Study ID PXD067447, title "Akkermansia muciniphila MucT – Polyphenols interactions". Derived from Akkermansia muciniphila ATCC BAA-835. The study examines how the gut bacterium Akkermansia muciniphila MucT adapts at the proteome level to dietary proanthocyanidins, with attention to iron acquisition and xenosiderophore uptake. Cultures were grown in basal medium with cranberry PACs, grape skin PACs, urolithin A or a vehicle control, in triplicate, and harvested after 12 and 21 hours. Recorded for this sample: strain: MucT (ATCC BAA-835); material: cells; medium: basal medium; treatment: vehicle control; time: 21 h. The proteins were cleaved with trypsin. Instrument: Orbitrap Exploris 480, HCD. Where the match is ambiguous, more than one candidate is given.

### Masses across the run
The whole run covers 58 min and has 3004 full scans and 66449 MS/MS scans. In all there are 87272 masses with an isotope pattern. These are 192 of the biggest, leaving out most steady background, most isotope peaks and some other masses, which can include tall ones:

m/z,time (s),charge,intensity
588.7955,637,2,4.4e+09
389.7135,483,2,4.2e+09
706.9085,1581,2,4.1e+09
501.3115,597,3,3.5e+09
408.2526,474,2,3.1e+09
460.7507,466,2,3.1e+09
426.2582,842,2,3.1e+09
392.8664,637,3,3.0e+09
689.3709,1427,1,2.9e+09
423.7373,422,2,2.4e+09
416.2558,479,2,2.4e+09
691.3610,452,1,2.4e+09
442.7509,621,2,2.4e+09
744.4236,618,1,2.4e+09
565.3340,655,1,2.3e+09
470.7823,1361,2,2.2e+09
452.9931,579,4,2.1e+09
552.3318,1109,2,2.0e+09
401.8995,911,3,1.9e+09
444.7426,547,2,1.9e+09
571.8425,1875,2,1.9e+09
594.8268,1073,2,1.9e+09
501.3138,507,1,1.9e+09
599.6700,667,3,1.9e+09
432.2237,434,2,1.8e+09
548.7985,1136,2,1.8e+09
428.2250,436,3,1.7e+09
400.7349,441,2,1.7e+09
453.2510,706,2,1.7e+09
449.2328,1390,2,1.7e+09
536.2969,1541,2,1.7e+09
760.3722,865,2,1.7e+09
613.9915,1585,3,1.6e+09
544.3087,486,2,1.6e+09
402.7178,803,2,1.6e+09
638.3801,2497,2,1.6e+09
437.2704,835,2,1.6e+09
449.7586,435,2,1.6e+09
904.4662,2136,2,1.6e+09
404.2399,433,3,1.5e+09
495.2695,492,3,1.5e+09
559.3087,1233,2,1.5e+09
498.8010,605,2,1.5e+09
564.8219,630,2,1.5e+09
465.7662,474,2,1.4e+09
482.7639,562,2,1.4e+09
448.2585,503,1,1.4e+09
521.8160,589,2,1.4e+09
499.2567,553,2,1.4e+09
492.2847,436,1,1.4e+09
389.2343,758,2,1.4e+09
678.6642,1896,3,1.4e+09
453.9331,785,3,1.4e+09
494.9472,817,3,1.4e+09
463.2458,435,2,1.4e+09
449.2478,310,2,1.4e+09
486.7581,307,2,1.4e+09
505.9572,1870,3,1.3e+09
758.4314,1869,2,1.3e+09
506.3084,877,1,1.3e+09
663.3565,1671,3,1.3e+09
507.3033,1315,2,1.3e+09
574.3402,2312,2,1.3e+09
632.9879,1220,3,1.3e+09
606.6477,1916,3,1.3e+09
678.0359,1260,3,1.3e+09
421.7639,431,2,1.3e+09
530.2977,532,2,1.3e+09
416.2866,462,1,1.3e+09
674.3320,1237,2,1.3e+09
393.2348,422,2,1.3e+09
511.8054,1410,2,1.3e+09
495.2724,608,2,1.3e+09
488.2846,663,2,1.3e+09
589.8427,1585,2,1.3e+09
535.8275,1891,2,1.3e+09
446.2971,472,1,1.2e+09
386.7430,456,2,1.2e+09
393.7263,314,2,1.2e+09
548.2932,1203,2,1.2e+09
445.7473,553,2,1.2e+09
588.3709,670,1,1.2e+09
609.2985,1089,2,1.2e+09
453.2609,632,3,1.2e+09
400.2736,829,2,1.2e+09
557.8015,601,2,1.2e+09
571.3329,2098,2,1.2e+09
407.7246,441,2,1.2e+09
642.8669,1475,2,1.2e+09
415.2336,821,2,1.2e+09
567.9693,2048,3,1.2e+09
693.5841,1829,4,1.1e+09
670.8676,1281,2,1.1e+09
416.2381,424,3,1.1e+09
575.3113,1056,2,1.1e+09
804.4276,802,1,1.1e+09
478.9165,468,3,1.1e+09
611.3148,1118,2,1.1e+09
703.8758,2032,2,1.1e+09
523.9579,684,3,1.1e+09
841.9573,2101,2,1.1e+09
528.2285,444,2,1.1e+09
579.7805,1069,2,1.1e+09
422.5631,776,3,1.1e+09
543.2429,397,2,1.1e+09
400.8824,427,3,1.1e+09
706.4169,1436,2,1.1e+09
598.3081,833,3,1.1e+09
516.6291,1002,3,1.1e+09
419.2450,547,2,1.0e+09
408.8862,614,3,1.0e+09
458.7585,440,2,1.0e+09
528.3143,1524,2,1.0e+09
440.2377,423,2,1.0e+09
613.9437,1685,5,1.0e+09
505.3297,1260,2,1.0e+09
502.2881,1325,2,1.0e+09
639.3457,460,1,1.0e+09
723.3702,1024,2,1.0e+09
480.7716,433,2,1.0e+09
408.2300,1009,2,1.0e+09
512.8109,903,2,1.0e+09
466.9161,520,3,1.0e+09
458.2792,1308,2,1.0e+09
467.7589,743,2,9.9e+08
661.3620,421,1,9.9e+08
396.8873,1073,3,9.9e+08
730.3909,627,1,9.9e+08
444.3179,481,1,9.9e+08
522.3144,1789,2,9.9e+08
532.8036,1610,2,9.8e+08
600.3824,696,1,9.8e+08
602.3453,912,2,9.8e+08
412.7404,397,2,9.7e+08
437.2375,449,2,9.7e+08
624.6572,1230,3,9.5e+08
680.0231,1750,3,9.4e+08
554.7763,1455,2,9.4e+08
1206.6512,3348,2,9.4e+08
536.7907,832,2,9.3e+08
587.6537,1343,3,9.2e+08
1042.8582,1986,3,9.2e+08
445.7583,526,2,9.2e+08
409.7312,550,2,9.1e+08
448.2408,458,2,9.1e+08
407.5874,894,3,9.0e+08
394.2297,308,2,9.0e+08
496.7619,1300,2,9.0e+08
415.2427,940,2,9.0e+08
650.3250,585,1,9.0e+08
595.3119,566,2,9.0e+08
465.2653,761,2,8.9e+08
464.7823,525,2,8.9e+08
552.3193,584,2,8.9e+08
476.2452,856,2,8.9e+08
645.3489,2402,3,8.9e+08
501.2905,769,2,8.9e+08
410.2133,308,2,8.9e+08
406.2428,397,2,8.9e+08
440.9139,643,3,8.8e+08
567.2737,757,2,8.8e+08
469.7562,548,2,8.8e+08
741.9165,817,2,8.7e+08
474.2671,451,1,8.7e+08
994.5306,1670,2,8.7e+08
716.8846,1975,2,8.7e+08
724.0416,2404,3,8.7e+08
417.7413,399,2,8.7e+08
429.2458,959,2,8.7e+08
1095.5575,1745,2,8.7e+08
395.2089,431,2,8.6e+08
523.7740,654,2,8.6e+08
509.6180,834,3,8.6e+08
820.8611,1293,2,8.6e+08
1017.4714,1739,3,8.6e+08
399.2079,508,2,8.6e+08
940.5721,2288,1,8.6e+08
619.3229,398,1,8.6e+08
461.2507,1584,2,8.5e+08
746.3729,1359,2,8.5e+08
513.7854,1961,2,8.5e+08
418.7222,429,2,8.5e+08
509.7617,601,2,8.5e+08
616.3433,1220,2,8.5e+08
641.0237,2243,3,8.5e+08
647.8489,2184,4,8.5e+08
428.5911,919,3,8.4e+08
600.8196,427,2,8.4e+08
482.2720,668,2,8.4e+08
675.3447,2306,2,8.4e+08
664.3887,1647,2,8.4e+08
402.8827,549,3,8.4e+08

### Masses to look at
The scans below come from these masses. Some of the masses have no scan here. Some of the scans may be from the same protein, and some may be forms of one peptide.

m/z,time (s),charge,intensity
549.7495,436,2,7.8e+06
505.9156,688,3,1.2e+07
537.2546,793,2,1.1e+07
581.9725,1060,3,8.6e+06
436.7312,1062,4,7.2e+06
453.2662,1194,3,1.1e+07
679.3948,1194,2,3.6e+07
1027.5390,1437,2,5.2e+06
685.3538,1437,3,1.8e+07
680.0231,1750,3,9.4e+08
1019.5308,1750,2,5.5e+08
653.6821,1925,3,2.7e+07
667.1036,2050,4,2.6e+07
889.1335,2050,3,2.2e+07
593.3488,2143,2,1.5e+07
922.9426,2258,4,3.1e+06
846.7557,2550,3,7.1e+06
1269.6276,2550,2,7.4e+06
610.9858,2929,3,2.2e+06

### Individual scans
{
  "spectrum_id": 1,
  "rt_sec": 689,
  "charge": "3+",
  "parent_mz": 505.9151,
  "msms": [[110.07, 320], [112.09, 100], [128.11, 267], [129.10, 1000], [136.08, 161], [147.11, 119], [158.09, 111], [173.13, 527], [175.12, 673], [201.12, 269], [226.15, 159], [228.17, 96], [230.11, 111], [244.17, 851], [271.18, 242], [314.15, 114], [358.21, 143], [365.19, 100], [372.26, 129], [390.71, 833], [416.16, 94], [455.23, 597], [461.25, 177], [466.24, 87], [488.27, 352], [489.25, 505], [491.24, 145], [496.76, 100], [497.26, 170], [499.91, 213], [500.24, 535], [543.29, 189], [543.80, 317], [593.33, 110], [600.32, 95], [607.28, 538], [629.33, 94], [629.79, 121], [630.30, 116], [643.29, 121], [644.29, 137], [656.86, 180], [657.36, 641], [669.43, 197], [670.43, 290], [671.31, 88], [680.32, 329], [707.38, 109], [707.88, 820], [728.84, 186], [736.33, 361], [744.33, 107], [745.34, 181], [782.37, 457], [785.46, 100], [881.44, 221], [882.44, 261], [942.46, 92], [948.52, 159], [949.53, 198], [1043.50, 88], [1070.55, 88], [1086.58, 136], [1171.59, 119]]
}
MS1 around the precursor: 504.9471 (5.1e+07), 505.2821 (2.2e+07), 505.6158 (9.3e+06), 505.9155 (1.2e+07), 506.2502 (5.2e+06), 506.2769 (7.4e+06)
Shortlist: {"RTSFDEYRTQGR": 0.99}
Protein: DNA topoisomerase (ATP-hydrolyzing) (Amuc_1286, B2URM6)
Fragment ions: 112.09 (imm. R-NH3); 136.08 (imm. Y); 158.09 (y1-NH3); 175.12 (y1); 390.71 (y6²⁺); 455.23 (y7²⁺); 461.25 (y4); 499.91 (parent-H2O³⁺); 500.24 (parent-NH3³⁺); 600.32 (y5-NH3); 607.28 (b5); 629.79 (y10²⁺); 671.31 (b11²⁺); 680.32 (y11²⁺); 736.33 (b6)

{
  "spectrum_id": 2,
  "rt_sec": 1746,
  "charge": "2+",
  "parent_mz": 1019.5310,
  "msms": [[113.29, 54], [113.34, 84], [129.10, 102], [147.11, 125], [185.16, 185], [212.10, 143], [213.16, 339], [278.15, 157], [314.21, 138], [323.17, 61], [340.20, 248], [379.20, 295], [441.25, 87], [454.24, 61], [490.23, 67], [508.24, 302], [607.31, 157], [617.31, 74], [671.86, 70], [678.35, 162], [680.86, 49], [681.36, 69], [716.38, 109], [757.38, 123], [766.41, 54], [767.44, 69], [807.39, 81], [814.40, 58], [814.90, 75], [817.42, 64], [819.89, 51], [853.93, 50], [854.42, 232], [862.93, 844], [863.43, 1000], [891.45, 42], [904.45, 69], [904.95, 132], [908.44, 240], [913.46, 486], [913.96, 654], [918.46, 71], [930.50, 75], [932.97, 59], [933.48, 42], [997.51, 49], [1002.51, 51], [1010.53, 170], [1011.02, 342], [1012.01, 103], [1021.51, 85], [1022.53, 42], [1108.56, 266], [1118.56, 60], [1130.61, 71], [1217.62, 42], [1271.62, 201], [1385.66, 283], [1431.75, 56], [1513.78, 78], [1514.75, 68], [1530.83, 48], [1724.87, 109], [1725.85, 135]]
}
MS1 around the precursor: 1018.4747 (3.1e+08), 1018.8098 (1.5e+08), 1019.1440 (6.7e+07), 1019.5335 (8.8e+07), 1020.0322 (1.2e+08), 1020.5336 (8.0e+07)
Shortlist: {"LVTPNKNYSITEAVETMK": 0.99}
Protein: Large ribosomal subunit protein uL1 (rplA, B2UQY5)
Fragment ions: 129.10 (y1-H2O); 147.11 (y1); 185.16 (a2); 212.10 (internal-PN); 213.16 (b2); 278.15 (y2); 314.21 (b3); 340.20 (internal-PNK); 379.20 (y3); 441.25 (internal-TPNK); 454.24 (internal-PNKN); 490.23 (y4-H2O); 508.24 (y4); 607.31 (y5); 617.31 (internal-PNKNY); 671.86 (b12-H2O²⁺); 678.35 (y6); 680.86 (b12²⁺); 681.36 (b12²⁺+i); 716.38 (b13²⁺); 757.38 (y13²⁺); 767.44 (b7); 807.39 (y7); 814.40 (y14²⁺); 814.90 (y14²⁺+i); 853.93 (y15-H2O²⁺); 854.42 (y15-NH3²⁺); 862.93 (y15²⁺); 863.43 (y15²⁺+i); 904.45 (y16-H2O²⁺); 904.95 (y16-NH3²⁺); 908.44 (y8); 913.46 (y16²⁺); 913.96 (y16²⁺+i); 930.50 (b8); 1010.53 (parent-H2O²⁺); 1011.02 (parent-NH3²⁺); 1021.51 (y9); 1108.56 (y10); 1130.61 (b10); 1271.62 (y11); 1385.66 (y12); 1431.75 (b13); 1530.83 (b14); 1724.87 (y15)

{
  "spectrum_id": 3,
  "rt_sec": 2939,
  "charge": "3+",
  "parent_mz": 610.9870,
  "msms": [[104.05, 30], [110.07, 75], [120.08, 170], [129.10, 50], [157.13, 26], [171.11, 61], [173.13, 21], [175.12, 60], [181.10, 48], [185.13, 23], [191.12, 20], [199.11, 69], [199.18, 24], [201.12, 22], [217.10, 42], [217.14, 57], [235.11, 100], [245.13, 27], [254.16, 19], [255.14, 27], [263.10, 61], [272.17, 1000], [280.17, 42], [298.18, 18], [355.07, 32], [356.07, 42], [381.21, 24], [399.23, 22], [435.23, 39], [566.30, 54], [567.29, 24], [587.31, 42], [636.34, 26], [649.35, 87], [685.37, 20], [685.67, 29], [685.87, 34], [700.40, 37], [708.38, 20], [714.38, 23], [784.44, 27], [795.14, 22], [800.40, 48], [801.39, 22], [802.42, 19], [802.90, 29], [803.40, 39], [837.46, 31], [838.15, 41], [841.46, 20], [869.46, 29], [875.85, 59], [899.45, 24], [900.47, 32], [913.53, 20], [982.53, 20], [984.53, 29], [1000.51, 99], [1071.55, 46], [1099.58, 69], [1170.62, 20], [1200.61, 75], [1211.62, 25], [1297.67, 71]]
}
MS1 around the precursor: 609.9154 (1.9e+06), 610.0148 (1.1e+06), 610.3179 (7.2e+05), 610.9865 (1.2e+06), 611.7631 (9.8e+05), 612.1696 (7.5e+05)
Shortlist: {"FDPTVTVSFHLTVDPR": 0.99}
Protein: Large ribosomal subunit protein uL1 (rplA, B2UQY5)
Fragment ions: 110.07 (imm. H); 120.08 (imm. F); 171.11 (internal-PT-CO); 173.13 (internal-TV-CO); 175.12 (y1); 181.10 (internal-PT-H2O); 199.11 (internal-PT); 201.12 (internal-TV); 235.11 (a2); 254.16 (y2-H2O); 255.14 (y2-NH3); 263.10 (b2); 272.17 (y2); 280.17 (internal-PTV-H2O); 298.18 (internal-PTV); 587.31 (y5); 636.34 (y11²⁺); 685.87 (y12²⁺); 700.40 (y6); 837.46 (y7); 984.53 (y8); 1071.55 (y9); 1170.62 (y10)

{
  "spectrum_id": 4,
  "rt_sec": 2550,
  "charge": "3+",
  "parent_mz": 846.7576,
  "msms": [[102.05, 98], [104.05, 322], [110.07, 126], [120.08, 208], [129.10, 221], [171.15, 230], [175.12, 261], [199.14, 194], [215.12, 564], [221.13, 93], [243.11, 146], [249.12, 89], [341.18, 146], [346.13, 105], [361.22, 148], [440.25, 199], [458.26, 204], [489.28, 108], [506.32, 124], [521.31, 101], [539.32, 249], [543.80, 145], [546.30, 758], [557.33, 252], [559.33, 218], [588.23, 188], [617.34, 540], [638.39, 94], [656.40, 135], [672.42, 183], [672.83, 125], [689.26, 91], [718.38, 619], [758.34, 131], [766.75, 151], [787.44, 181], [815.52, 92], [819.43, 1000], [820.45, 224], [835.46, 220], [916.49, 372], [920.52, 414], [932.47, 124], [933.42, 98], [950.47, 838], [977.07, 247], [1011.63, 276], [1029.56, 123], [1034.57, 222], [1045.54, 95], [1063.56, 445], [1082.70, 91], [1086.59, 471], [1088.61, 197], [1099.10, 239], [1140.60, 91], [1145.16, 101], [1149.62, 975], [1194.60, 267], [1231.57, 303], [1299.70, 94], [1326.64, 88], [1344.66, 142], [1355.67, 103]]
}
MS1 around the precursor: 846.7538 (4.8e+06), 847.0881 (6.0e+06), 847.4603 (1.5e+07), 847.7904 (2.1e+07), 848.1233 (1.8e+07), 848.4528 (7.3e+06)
Shortlist: {"VVSATVVSDEDELMLMTTAGQSVR": 0.99}
Protein: DNA topoisomerase (ATP-hydrolyzing) (Amuc_1286, B2URM6)
Fragment ions: 102.05 (imm. E); 104.05 (imm. M); 171.15 (a2); 175.12 (y1); 199.14 (b2); 361.22 (y3); 440.25 (b5-H2O); 458.26 (b5); 489.28 (y4); 539.32 (b6-H2O); 546.30 (y5); 557.33 (b6); 617.34 (y6); 638.39 (b7-H2O); 656.40 (b7); 718.38 (y7); 819.43 (y8); 932.47 (y9-H2O); 933.42 (y17-NH3²⁺); 950.47 (y9); 1045.54 (y10-H2O); 1063.56 (y10); 1194.60 (y11); 1231.57 (b12); 1326.64 (b13-H2O); 1344.66 (b13)

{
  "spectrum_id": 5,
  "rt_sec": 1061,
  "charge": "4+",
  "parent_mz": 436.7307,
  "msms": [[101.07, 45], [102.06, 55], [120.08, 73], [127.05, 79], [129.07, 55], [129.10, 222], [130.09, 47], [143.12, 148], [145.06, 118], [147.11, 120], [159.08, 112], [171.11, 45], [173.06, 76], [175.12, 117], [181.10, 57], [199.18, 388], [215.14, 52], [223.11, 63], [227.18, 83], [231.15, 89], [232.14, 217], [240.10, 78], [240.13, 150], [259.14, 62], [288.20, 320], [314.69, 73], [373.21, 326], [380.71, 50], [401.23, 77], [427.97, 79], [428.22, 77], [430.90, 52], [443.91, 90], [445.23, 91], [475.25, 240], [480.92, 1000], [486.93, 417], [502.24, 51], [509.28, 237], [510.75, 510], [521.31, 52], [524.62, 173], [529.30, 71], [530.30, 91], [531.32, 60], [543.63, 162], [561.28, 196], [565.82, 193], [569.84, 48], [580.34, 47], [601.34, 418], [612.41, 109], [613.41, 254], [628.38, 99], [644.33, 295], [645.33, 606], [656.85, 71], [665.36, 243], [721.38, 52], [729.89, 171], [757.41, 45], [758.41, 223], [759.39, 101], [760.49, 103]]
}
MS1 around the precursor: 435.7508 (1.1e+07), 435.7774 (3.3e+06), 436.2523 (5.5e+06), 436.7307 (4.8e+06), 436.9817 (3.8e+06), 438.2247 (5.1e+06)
Shortlist: {"DGLEQALKEREKDGR": 0.99}
Protein: Glycosyl transferase family 2 (Amuc_0499, B2UNW7)
Fragment ions: 101.07 (imm. Q); 102.06 (imm. E); 145.06 (a2); 173.06 (b2); 175.12 (y1); 232.14 (y2); 380.71 (y6²⁺); 401.23 (y10³⁺); 428.22 (internal-GLEQ); 443.91 (y11³⁺); 445.23 (y7²⁺); 486.93 (y12³⁺); 509.28 (y8²⁺); 524.62 (y13³⁺); 543.63 (y14³⁺); 565.82 (y9²⁺); 601.34 (y10²⁺); 656.85 (y11-NH3²⁺); 665.36 (y11²⁺); 721.38 (y12-NH3²⁺); 729.89 (y12²⁺)
Likely also present: LLDGVPEK/2 at m/z 435.75, with 147.11 (y1); 227.18 (b2); 373.21 (y3); 529.30 (y5); 644.33 (y6); 757.41 (y7)

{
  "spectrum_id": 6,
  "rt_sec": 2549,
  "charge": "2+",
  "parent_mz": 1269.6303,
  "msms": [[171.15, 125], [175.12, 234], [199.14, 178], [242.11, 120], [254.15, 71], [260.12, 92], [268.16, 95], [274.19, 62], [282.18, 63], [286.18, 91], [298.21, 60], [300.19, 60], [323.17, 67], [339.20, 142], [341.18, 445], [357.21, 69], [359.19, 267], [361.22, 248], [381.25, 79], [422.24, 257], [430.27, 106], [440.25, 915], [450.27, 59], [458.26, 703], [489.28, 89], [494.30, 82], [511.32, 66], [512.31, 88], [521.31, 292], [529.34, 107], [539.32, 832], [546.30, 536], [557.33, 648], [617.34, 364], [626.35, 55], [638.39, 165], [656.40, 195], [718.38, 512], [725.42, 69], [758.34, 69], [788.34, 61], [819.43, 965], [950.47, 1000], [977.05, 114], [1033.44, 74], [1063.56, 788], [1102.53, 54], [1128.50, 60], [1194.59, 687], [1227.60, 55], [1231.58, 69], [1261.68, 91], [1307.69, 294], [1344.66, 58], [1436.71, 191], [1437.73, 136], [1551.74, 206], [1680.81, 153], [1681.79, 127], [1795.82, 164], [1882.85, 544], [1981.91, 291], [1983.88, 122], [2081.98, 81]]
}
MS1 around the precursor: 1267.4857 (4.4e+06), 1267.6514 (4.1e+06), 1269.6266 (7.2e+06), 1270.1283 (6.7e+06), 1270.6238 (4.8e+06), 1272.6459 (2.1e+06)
The same neutral mass as scan 4, in a different charge state and at about the same time. Shared peaks include scan 4's y4, y5, y6, y7, y8, y9, y10 and y11.
Shortlist: {"VVSATVVSDEDELMLMTTAGQSVR": 0.99}
Protein: DNA topoisomerase (ATP-hydrolyzing) (Amuc_1286, B2URM6)
Fragment ions: 171.15 (a2); 175.12 (y1); 199.14 (b2); 242.11 (internal-SAT-H2O); 260.12 (internal-SAT); 268.16 (b3-H2O); 274.19 (y2); 282.18 (internal-TVV-H2O); 286.18 (b3); 300.19 (internal-TVV); 339.20 (b4-H2O); 357.21 (b4); 359.19 (internal-VSAT); 361.22 (y3); 430.27 (a5); 440.25 (b5-H2O); 458.26 (b5); 489.28 (y4); 529.34 (a6); 539.32 (b6-H2O); 546.30 (y5); 557.33 (b6); 617.34 (y6); 638.39 (b7-H2O); 656.40 (b7); 718.38 (y7); 725.42 (b8-H2O); 819.43 (y8); 950.47 (y9); 1063.56 (y10); 1102.53 (b11); 1194.59 (y11); 1307.69 (y12); 1344.66 (b13); 1551.74 (y14); 1680.81 (y15); 1795.82 (y16); 1882.85 (y17); 1981.91 (y18)

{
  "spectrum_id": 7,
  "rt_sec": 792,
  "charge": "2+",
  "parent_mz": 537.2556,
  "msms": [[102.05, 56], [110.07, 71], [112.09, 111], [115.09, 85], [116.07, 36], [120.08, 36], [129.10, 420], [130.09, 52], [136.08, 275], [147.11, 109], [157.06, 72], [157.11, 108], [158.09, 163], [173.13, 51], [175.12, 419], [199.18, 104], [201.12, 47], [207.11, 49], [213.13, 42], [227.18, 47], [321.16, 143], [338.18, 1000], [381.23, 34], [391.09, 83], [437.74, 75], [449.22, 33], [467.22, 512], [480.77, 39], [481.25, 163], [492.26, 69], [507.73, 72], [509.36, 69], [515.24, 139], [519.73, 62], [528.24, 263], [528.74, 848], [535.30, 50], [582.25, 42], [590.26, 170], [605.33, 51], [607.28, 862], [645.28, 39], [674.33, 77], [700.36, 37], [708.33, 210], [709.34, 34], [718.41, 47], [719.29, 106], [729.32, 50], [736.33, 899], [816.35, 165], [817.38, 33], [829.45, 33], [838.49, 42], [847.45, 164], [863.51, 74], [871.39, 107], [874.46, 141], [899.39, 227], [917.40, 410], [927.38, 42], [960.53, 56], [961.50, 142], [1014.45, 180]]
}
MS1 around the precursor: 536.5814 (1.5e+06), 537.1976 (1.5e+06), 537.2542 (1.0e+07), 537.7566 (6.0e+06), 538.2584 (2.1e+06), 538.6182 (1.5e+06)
Relative to scan 1, the neutral mass is about 442.23 Da lighter. The peaks in common include scan 1's b5, b6 and y1.
Shortlist: {"RTSFDEYR": 0.99}
Protein: DNA topoisomerase (ATP-hydrolyzing) (Amuc_1286, B2URM6)
Fragment ions: 102.05 (imm. E); 112.09 (imm. R-NH3); 120.08 (imm. F); 136.08 (imm. Y); 157.11 (y1-H2O); 158.09 (y1-NH3); 175.12 (y1); 321.16 (y2-NH3); 338.18 (y2); 449.22 (y3-H2O); 467.22 (y3); 492.26 (b4); 528.24 (parent-H2O²⁺); 528.74 (parent-NH3²⁺); 582.25 (y4); 590.26 (b5-NH3); 607.28 (b5); 708.33 (a6); 729.32 (y5); 736.33 (b6); 816.35 (y6); 871.39 (a7); 899.39 (b7); 917.40 (y7)

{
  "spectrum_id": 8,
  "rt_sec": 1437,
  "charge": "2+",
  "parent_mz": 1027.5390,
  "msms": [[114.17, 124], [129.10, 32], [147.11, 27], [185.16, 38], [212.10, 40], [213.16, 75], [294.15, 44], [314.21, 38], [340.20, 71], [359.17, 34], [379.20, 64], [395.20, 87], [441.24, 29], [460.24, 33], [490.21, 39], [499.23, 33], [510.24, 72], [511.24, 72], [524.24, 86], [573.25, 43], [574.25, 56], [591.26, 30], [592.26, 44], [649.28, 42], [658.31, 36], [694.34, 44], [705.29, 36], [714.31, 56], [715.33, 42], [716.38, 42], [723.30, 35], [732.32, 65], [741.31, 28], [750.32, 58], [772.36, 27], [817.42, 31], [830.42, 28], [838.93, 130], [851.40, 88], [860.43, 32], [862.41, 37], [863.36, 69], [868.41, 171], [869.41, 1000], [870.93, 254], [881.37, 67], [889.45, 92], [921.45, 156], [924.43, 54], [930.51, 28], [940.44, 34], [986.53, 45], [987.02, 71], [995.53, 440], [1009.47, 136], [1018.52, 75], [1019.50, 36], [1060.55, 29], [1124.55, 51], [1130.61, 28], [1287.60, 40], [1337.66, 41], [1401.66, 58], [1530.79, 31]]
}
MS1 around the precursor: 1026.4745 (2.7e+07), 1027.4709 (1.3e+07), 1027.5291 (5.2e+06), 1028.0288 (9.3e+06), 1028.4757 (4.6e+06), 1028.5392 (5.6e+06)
Compared with scan 2, this peptide measures about 16.02 Da heavier. Shared peaks include that scan's b2, b3, b8, b10, b13²⁺, b14 and y1. Shifted by that mass, divided by the ion's charge: scan 2's y8 to 924.43, y10 to 1124.55, y11 to 1287.60, y12 to 1401.66, y15²⁺ to 870.93.
Shortlist: {"LVTPNKNYSITEAVETM(ox)K": 0.90}
Protein: Large ribosomal subunit protein uL1 (rplA, B2UQY5)
Fragment ions: 129.10 (y1-H2O); 147.11 (y1); 185.16 (a2); 213.16 (b2); 294.15 (y2); 314.21 (b3); 340.20 (internal-PNK); 395.20 (y3); 441.24 (internal-TPNK); 460.24 (y4-CH4SO); 524.24 (y4); 694.34 (y6); 716.38 (b13²⁺); 838.93 (y15-CH4SO²⁺); 860.43 (y8-CH4SO); 862.41 (y15-NH3²⁺); 870.93 (y15²⁺); 889.45 (y16-CH4SO²⁺); 921.45 (y16²⁺); 924.43 (y8); 930.51 (b8); 995.53 (parent-CH4SO²⁺); 1018.52 (parent-H2O²⁺); 1019.50 (y9-H2O); 1060.55 (y10-CH4SO); 1124.55 (y10); 1130.61 (b10); 1287.60 (y11); 1337.66 (y12-CH4SO); 1401.66 (y12); 1530.79 (b14)

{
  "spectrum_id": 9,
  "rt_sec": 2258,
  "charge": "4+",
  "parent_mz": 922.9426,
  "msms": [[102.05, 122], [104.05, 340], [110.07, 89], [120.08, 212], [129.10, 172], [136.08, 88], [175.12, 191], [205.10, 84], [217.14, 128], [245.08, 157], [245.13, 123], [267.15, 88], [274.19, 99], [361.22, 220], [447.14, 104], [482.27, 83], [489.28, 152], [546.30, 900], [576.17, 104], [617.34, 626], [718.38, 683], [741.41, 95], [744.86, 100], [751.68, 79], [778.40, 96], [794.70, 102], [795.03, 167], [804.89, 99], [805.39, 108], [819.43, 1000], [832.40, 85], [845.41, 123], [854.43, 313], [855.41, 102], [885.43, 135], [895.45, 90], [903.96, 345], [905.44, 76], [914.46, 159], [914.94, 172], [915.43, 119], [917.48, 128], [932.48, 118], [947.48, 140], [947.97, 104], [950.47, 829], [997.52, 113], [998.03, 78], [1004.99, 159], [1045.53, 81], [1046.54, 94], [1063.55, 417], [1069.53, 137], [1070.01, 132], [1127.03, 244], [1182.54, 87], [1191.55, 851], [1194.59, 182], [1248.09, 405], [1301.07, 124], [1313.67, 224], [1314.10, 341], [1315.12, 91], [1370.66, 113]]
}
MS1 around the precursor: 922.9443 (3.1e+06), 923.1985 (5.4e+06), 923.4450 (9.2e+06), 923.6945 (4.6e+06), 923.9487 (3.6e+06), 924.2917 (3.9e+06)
Relative to scan 4, the neutral mass is about 1150.49 Da heavier. Recurring here: scan 4's y4, y5, y6, y7, y8, y9, y10 and y11.
Shortlist: {"TMNC(pam)TDKTGKVVSATVVSDEDELMLMTTAGQSVR": 0.55}
Protein: DNA topoisomerase (ATP-hydrolyzing) (Amuc_1286, B2URM6), if the peptide is right
Fragment ions: 102.05 (imm. E); 104.05 (imm. M); 175.12 (y1); 205.10 (a2); 217.14 (internal-LM-CO); 245.08 (internal-DE); 245.13 (internal-LM); 274.19 (y2); 361.22 (y3); 447.14 (internal-SDED); 489.28 (y4); 546.30 (y5); 617.34 (y6); 718.38 (y7); 751.68 (b21³⁺); 794.70 (b22³⁺); 795.03 (b22³⁺+i); 804.89 (b15²⁺); 805.39 (b15²⁺+i); 819.43 (y8); 832.40 (b23³⁺); 845.41 (b16-H2O²⁺); 854.43 (b16²⁺); 895.45 (b17-NH3²⁺); 903.96 (b17²⁺); 947.48 (b18²⁺); 950.47 (y9); 1004.99 (b19²⁺); 1046.54 (y10-NH3); 1063.55 (y10); 1127.03 (b21²⁺); 1182.54 (b22-H2O²⁺); 1191.55 (b22²⁺); 1194.59 (y11); 1248.09 (b23²⁺)

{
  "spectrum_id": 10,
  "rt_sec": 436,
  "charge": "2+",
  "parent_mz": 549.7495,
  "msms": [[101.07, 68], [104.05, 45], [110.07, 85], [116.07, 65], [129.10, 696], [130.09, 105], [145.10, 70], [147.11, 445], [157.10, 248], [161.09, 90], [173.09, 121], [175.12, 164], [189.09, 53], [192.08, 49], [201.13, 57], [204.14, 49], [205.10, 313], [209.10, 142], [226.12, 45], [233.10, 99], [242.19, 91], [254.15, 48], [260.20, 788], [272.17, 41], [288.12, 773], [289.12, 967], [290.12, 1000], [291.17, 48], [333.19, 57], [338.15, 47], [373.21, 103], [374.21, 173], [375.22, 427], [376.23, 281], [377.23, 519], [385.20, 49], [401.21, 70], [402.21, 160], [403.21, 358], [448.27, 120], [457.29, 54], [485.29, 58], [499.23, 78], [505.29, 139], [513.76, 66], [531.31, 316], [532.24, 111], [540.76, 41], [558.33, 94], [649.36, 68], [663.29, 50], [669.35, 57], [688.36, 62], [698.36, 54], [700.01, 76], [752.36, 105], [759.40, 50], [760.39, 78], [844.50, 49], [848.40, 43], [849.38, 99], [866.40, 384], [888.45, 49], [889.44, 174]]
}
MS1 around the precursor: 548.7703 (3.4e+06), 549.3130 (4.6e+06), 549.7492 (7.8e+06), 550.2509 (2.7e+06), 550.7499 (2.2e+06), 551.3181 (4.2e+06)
Shortlist: {"TMNCTDKTGK": 0.99}
Protein: DNA topoisomerase (ATP-hydrolyzing) (Amuc_1286, B2URM6)
Fragment ions: 104.05 (imm. M); 129.10 (y1-H2O); 130.09 (y1-NH3); 147.11 (y1); 204.14 (y2); 205.10 (a2); 233.10 (b2); 499.23 (y9²⁺); 649.36 (y6); 752.36 (y7); 848.40 (y8-H2O); 849.38 (y8-NH3); 866.40 (y8)

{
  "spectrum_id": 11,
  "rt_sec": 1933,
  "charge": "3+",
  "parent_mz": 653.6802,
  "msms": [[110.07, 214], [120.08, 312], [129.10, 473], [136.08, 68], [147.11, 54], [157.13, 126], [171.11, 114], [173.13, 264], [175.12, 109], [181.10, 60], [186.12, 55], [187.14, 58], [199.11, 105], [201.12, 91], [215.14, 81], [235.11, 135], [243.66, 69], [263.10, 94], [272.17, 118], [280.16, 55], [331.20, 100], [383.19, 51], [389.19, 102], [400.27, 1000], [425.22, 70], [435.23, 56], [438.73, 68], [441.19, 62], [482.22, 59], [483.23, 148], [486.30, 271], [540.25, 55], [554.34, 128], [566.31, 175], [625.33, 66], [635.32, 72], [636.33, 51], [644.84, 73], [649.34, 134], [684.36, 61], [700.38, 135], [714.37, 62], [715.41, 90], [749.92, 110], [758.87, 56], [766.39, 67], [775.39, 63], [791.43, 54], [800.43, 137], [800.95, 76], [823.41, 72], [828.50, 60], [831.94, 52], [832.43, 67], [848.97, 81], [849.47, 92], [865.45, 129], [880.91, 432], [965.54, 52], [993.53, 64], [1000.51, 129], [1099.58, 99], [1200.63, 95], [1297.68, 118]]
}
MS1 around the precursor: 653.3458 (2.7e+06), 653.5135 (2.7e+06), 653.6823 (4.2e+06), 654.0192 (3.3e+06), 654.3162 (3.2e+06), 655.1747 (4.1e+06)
Against scan 3, this peptide measures about 128.08 Da heavier. Recurring here: scan 3's b2. Moved by the same mass, divided by the ion's charge: scan 3's y5 to 715.41 (y6 here), y7 to 965.54 (y8 here), y11²⁺ to 700.38 (y12²⁺ here), y12²⁺ to 749.92 (y13²⁺ here).
Shortlist: {"FDPTVTVSFHLTVDPRK": 0.90}
Protein: Large ribosomal subunit protein uL1 (rplA, B2UQY5)
Fragment ions: 110.07 (imm. H); 120.08 (imm. F); 129.10 (y1-H2O); 147.11 (y1); 235.11 (a2); 263.10 (b2); 400.27 (y3); 566.31 (y15³⁺); 700.38 (y12²⁺); 715.41 (y6); 749.92 (y13²⁺); 791.43 (y14-H2O²⁺); 800.43 (y14²⁺); 828.50 (y7); 848.97 (y15²⁺); 849.47 (y15²⁺+i); 965.54 (y8)

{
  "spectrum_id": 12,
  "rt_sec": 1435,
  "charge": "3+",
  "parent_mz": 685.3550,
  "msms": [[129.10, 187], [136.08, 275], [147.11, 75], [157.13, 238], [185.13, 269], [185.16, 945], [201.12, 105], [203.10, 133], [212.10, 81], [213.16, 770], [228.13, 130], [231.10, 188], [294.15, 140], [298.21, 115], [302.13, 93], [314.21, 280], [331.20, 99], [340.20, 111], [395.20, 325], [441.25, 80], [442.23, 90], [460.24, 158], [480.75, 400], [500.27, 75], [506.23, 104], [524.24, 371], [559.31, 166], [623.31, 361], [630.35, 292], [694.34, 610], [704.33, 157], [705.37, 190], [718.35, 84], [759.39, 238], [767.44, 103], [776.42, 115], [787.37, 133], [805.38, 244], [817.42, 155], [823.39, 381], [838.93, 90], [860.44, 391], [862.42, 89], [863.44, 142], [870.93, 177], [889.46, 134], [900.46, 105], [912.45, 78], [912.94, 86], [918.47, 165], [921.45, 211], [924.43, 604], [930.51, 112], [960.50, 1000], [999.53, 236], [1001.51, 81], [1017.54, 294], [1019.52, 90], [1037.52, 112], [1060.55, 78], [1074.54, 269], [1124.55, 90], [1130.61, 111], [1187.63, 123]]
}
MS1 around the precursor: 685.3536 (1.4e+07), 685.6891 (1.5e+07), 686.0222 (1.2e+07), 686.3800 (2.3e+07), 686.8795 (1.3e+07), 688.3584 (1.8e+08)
The same neutral mass as scan 8, in a different charge state and at about the same time. The peaks in common include that scan's y2, y3, y4, y6, y8, y10, y15²⁺ and y16²⁺.
Shortlist: {"LVTPNKNYSITEAVETM(ox)K": 0.99}
Protein: Large ribosomal subunit protein uL1 (rplA, B2UQY5)
Fragment ions: 129.10 (y1-H2O); 136.08 (imm. Y); 147.11 (y1); 185.16 (a2); 201.12 (internal-VT); 203.10 (internal-TE-CO); 212.10 (internal-PN); 213.16 (b2); 231.10 (internal-TE); 294.15 (y2); 302.13 (internal-TEA); 314.21 (b3); 331.20 (y3-CH4SO); 340.20 (internal-PNK); 395.20 (y3); 441.25 (internal-TPNK); 460.24 (y4-CH4SO); 500.27 (b9-H2O²⁺); 506.23 (y4-H2O); 524.24 (y4); 559.31 (y5-CH4SO); 623.31 (y5); 630.35 (y6-CH4SO); 694.34 (y6); 704.33 (internal-PNKNYS); 759.39 (y7-CH4SO); 767.44 (b7); 805.38 (y7-H2O); 823.39 (y7); 838.93 (y15-CH4SO²⁺); 860.44 (y8-CH4SO); 870.93 (y15²⁺); 889.46 (y16-CH4SO²⁺); 912.45 (y16-H2O²⁺); 912.94 (y16-NH3²⁺); 921.45 (y16²⁺); 924.43 (y8); 930.51 (b8); 999.53 (b9-H2O); 1017.54 (b9); 1037.52 (y9); 1060.55 (y10-CH4SO); 1124.55 (y10); 1130.61 (b10)

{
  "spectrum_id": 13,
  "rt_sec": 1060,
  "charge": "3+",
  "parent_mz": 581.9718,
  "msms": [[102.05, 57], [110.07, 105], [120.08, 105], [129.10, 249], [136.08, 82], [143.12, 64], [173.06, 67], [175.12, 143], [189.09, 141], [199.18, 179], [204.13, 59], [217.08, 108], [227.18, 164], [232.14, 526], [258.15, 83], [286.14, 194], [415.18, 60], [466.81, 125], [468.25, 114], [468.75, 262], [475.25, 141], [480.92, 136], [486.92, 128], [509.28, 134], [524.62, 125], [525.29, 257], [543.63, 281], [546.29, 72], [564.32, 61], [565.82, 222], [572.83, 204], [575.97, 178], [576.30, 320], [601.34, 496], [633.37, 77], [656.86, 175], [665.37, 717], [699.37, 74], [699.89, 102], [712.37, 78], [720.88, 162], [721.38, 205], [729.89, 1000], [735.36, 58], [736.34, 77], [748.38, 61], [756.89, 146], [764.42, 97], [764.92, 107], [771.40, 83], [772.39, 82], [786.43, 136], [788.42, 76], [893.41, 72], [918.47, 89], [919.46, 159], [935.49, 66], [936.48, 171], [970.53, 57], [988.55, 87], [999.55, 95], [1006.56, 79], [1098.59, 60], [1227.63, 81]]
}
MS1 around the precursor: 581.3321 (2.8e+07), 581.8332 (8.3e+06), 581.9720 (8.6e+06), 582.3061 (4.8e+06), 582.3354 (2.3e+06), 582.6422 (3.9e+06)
The same neutral mass as scan 5, in a different charge state and at about the same time. Shared peaks include that scan's y8²⁺, y9²⁺, y10²⁺, y11²⁺, y12²⁺, y12³⁺, y13³⁺ and y14³⁺.
Shortlist: {"DGLEQALKEREKDGR": 0.99}
Protein: Glycosyl transferase family 2 (Amuc_0499, B2UNW7)
Fragment ions: 102.05 (imm. E); 173.06 (b2); 175.12 (y1); 232.14 (y2); 258.15 (a3); 286.14 (b3); 415.18 (b4); 486.92 (y12³⁺); 509.28 (y8²⁺); 524.62 (y13³⁺); 543.63 (y14³⁺); 565.82 (y9²⁺); 575.97 (parent-H2O³⁺); 576.30 (parent-NH3³⁺); 601.34 (y10²⁺); 656.86 (y11-NH3²⁺); 665.37 (y11²⁺); 699.37 (b12²⁺); 720.88 (y12-H2O²⁺); 721.38 (y12-NH3²⁺); 729.89 (y12²⁺); 756.89 (b13²⁺); 786.43 (y13²⁺)

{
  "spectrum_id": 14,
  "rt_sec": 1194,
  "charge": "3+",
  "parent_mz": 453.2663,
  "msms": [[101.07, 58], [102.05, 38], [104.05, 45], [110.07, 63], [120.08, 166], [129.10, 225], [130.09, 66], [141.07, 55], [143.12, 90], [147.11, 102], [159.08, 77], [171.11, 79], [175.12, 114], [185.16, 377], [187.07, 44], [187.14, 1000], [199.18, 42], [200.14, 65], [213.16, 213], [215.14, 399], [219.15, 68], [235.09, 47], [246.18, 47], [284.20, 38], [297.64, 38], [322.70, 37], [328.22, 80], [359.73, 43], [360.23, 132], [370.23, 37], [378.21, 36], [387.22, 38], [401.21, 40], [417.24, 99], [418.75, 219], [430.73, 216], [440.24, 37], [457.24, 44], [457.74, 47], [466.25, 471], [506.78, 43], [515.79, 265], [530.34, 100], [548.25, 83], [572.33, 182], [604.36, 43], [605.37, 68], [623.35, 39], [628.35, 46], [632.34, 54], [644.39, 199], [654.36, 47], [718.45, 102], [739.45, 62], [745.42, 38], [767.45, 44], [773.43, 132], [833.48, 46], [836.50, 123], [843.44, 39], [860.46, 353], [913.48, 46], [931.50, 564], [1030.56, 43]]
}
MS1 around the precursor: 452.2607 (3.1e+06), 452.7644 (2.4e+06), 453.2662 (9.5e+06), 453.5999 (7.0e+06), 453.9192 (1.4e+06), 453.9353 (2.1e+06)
Shortlist: {"TLLVASENGLGKR": 0.99}
Protein: DNA topoisomerase (ATP-hydrolyzing) (Amuc_1286, B2URM6)
Fragment ions: 102.05 (imm. E); 141.07 (internal-AS-H2O); 143.12 (internal-VA-CO); 159.08 (internal-AS); 171.11 (internal-VA); 175.12 (y1); 185.16 (internal-LV-CO); 187.14 (a2); 213.16 (internal-LV); 215.14 (b2); 284.20 (internal-LVA); 322.70 (y6²⁺); 328.22 (b3); 360.23 (y3); 378.21 (y7-H2O²⁺); 387.22 (y7²⁺); 430.73 (y8²⁺); 457.24 (y9-H2O²⁺); 457.74 (y9-NH3²⁺); 466.25 (y9²⁺); 506.78 (y10-H2O²⁺); 515.79 (y10²⁺); 530.34 (y5); 572.33 (y11²⁺); 644.39 (y6); 773.43 (y7); 843.44 (y8-NH3); 860.46 (y8); 913.48 (y9-H2O); 931.50 (y9); 1030.56 (y10)

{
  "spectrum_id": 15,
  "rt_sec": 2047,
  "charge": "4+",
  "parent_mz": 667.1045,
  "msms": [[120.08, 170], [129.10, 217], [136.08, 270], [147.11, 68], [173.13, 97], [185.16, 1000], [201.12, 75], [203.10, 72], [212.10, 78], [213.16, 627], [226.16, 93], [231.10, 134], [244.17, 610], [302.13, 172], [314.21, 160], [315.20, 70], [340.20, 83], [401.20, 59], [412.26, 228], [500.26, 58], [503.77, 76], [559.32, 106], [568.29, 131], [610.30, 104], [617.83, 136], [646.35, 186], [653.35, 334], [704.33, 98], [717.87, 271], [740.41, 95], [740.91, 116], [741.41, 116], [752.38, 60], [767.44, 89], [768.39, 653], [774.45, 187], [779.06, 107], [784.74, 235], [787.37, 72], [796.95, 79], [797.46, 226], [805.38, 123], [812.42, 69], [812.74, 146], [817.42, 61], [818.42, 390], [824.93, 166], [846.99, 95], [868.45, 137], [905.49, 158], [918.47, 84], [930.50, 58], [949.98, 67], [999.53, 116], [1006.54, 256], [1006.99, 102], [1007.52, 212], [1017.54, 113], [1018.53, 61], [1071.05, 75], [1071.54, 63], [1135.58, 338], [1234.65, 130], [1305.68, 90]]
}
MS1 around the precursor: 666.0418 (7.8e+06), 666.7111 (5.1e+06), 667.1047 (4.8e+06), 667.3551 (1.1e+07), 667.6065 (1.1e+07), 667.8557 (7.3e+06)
Against scan 2, the neutral mass is about 627.34 Da heavier. The peaks in common include that scan's b2, b3, b7, b8 and y1. Moved by the same mass: scan 2's y2 to 905.49 (y8 here), y3 to 1006.54 (y9 here), y4 to 1135.58 (y10 here), y5 to 1234.65 (y11 here), y6 to 1305.68 (y12 here).
Shortlist: {"LVTPNKNYSITEAVETMKSFPAPK": 0.99}
Protein: Large ribosomal subunit protein uL1 (rplA, B2UQY5)
Fragment ions: 120.08 (imm. F); 129.10 (y1-H2O); 136.08 (imm. Y); 147.11 (y1); 173.13 (internal-VT-CO); 185.16 (a2); 201.12 (internal-VT); 203.10 (internal-TE-CO); 212.10 (internal-PN); 213.16 (b2); 226.16 (y2-H2O); 231.10 (internal-TE); 244.17 (y2); 302.13 (internal-TEA); 314.21 (b3); 315.20 (y3); 340.20 (internal-PNK); 401.20 (internal-TEAV); 412.26 (y4); 500.26 (b9-H2O²⁺); 503.77 (y9²⁺); 559.32 (y5); 568.29 (y10²⁺); 617.83 (y11²⁺); 646.35 (y6); 653.35 (y12²⁺); 704.33 (internal-PNKNYS); 717.87 (y13²⁺); 752.38 (y20³⁺); 767.44 (b7); 768.39 (y14²⁺); 774.45 (y7); 784.74 (y21³⁺); 818.42 (y22³⁺); 824.93 (y15²⁺); 868.45 (y16²⁺); 905.49 (y8); 930.50 (b8); 949.98 (y17²⁺); 999.53 (b9-H2O); 1006.54 (y9); 1017.54 (b9); 1071.05 (y19²⁺); 1135.58 (y10); 1234.65 (y11); 1305.68 (y12)

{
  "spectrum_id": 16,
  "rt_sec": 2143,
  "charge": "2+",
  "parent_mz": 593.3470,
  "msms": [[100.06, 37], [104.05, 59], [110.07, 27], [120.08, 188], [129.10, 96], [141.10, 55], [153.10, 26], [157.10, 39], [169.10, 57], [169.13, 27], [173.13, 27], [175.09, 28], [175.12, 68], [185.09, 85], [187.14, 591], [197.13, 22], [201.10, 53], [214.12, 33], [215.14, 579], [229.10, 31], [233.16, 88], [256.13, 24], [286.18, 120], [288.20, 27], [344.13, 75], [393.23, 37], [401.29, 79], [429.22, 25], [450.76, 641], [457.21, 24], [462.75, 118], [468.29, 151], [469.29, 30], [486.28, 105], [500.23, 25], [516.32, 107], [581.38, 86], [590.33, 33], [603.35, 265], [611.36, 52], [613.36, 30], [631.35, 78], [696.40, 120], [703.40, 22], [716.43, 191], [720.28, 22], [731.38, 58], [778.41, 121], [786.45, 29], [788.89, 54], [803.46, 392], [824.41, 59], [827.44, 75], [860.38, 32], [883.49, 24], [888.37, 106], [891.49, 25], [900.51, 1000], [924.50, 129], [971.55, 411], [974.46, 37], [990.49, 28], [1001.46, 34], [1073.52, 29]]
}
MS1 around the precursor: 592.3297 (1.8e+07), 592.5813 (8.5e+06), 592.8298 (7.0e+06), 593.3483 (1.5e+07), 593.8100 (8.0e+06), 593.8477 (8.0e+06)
Shortlist: {"TLAPSISDILR": 0.99}
Protein: DUF4197 domain-containing protein (Amuc_0016, B2UL74)
Fragment ions: 141.10 (internal-AP-CO); 157.10 (internal-PS-CO); 169.10 (internal-AP); 175.12 (y1); 185.09 (internal-PS); 187.14 (a2); 197.13 (b2-H2O); 215.14 (b2); 256.13 (internal-APS); 286.18 (b3); 288.20 (y2); 393.23 (y7-H2O²⁺); 401.29 (y3); 450.76 (y8²⁺); 486.28 (y9²⁺); 500.23 (internal-PSISD); 516.32 (y4); 603.35 (y5); 716.43 (y6); 803.46 (y7); 883.49 (y8-NH3); 900.51 (y8); 971.55 (y9)
Likely also present: FLPMDLPPVR/2 at m/z 592.83, with 468.29 (y4); 581.38 (y5); 696.40 (y6); 827.44 (y7); 924.50 (y8)

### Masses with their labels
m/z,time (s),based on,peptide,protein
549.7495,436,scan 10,TMNCTDKTGK,DNA topoisomerase (ATP-hydrolyzing) (B2URM6)
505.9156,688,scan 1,RTSFDEYRTQGR,DNA topoisomerase (ATP-hydrolyzing) (B2URM6)
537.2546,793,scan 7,RTSFDEYR,DNA topoisomerase (ATP-hydrolyzing) (B2URM6)
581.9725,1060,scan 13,DGLEQALKEREKDGR,Glycosyl transferase family 2 (B2UNW7)
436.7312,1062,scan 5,DGLEQALKEREKDGR,Glycosyl transferase family 2 (B2UNW7)
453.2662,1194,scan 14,TLLVASENGLGKR,DNA topoisomerase (ATP-hydrolyzing) (B2URM6)
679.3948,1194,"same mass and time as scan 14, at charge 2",TLLVASENGLGKR,DNA topoisomerase (ATP-hydrolyzing) (B2URM6)
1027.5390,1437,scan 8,LVTPNKNYSITEAVETM(ox)K,rplA
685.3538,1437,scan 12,LVTPNKNYSITEAVETM(ox)K,rplA
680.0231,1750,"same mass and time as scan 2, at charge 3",LVTPNKNYSITEAVETMK,rplA
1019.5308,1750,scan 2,LVTPNKNYSITEAVETMK,rplA
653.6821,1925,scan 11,FDPTVTVSFHLTVDPRK,rplA
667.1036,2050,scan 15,LVTPNKNYSITEAVETMKSFPAPK,rplA
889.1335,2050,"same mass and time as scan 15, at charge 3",LVTPNKNYSITEAVETMKSFPAPK,rplA
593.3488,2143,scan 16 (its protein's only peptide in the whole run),TLAPSISDILR,DUF4197 domain-containing protein (B2UL74) (rests on one peptide)
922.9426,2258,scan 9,TMNC(pam)TDKTGKVVSATVVSDEDELMLMTTAGQSVR (uncertain),"DNA topoisomerase (ATP-hydrolyzing) (B2URM6), if the peptide is right"
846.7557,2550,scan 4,VVSATVVSDEDELMLMTTAGQSVR,DNA topoisomerase (ATP-hydrolyzing) (B2URM6)
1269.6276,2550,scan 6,VVSATVVSDEDELMLMTTAGQSVR,DNA topoisomerase (ATP-hydrolyzing) (B2URM6)
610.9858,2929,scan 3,FDPTVTVSFHLTVDPR,rplA

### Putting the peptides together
- Scans 1, 4, 6, 7, 10 and 14: 5 peptides of DNA topoisomerase (ATP-hydrolyzing) (Amuc_1286, B2URM6). These scans cover residues 746-769 and 776-809 of its 873 residues. Scan 9 may belong here too.
- Scans 2, 3, 8, 11, 12 and 15: 4 peptides of Large ribosomal subunit protein uL1 (rplA, B2UQY5). These scans cover residues 15-55 of its 233 residues.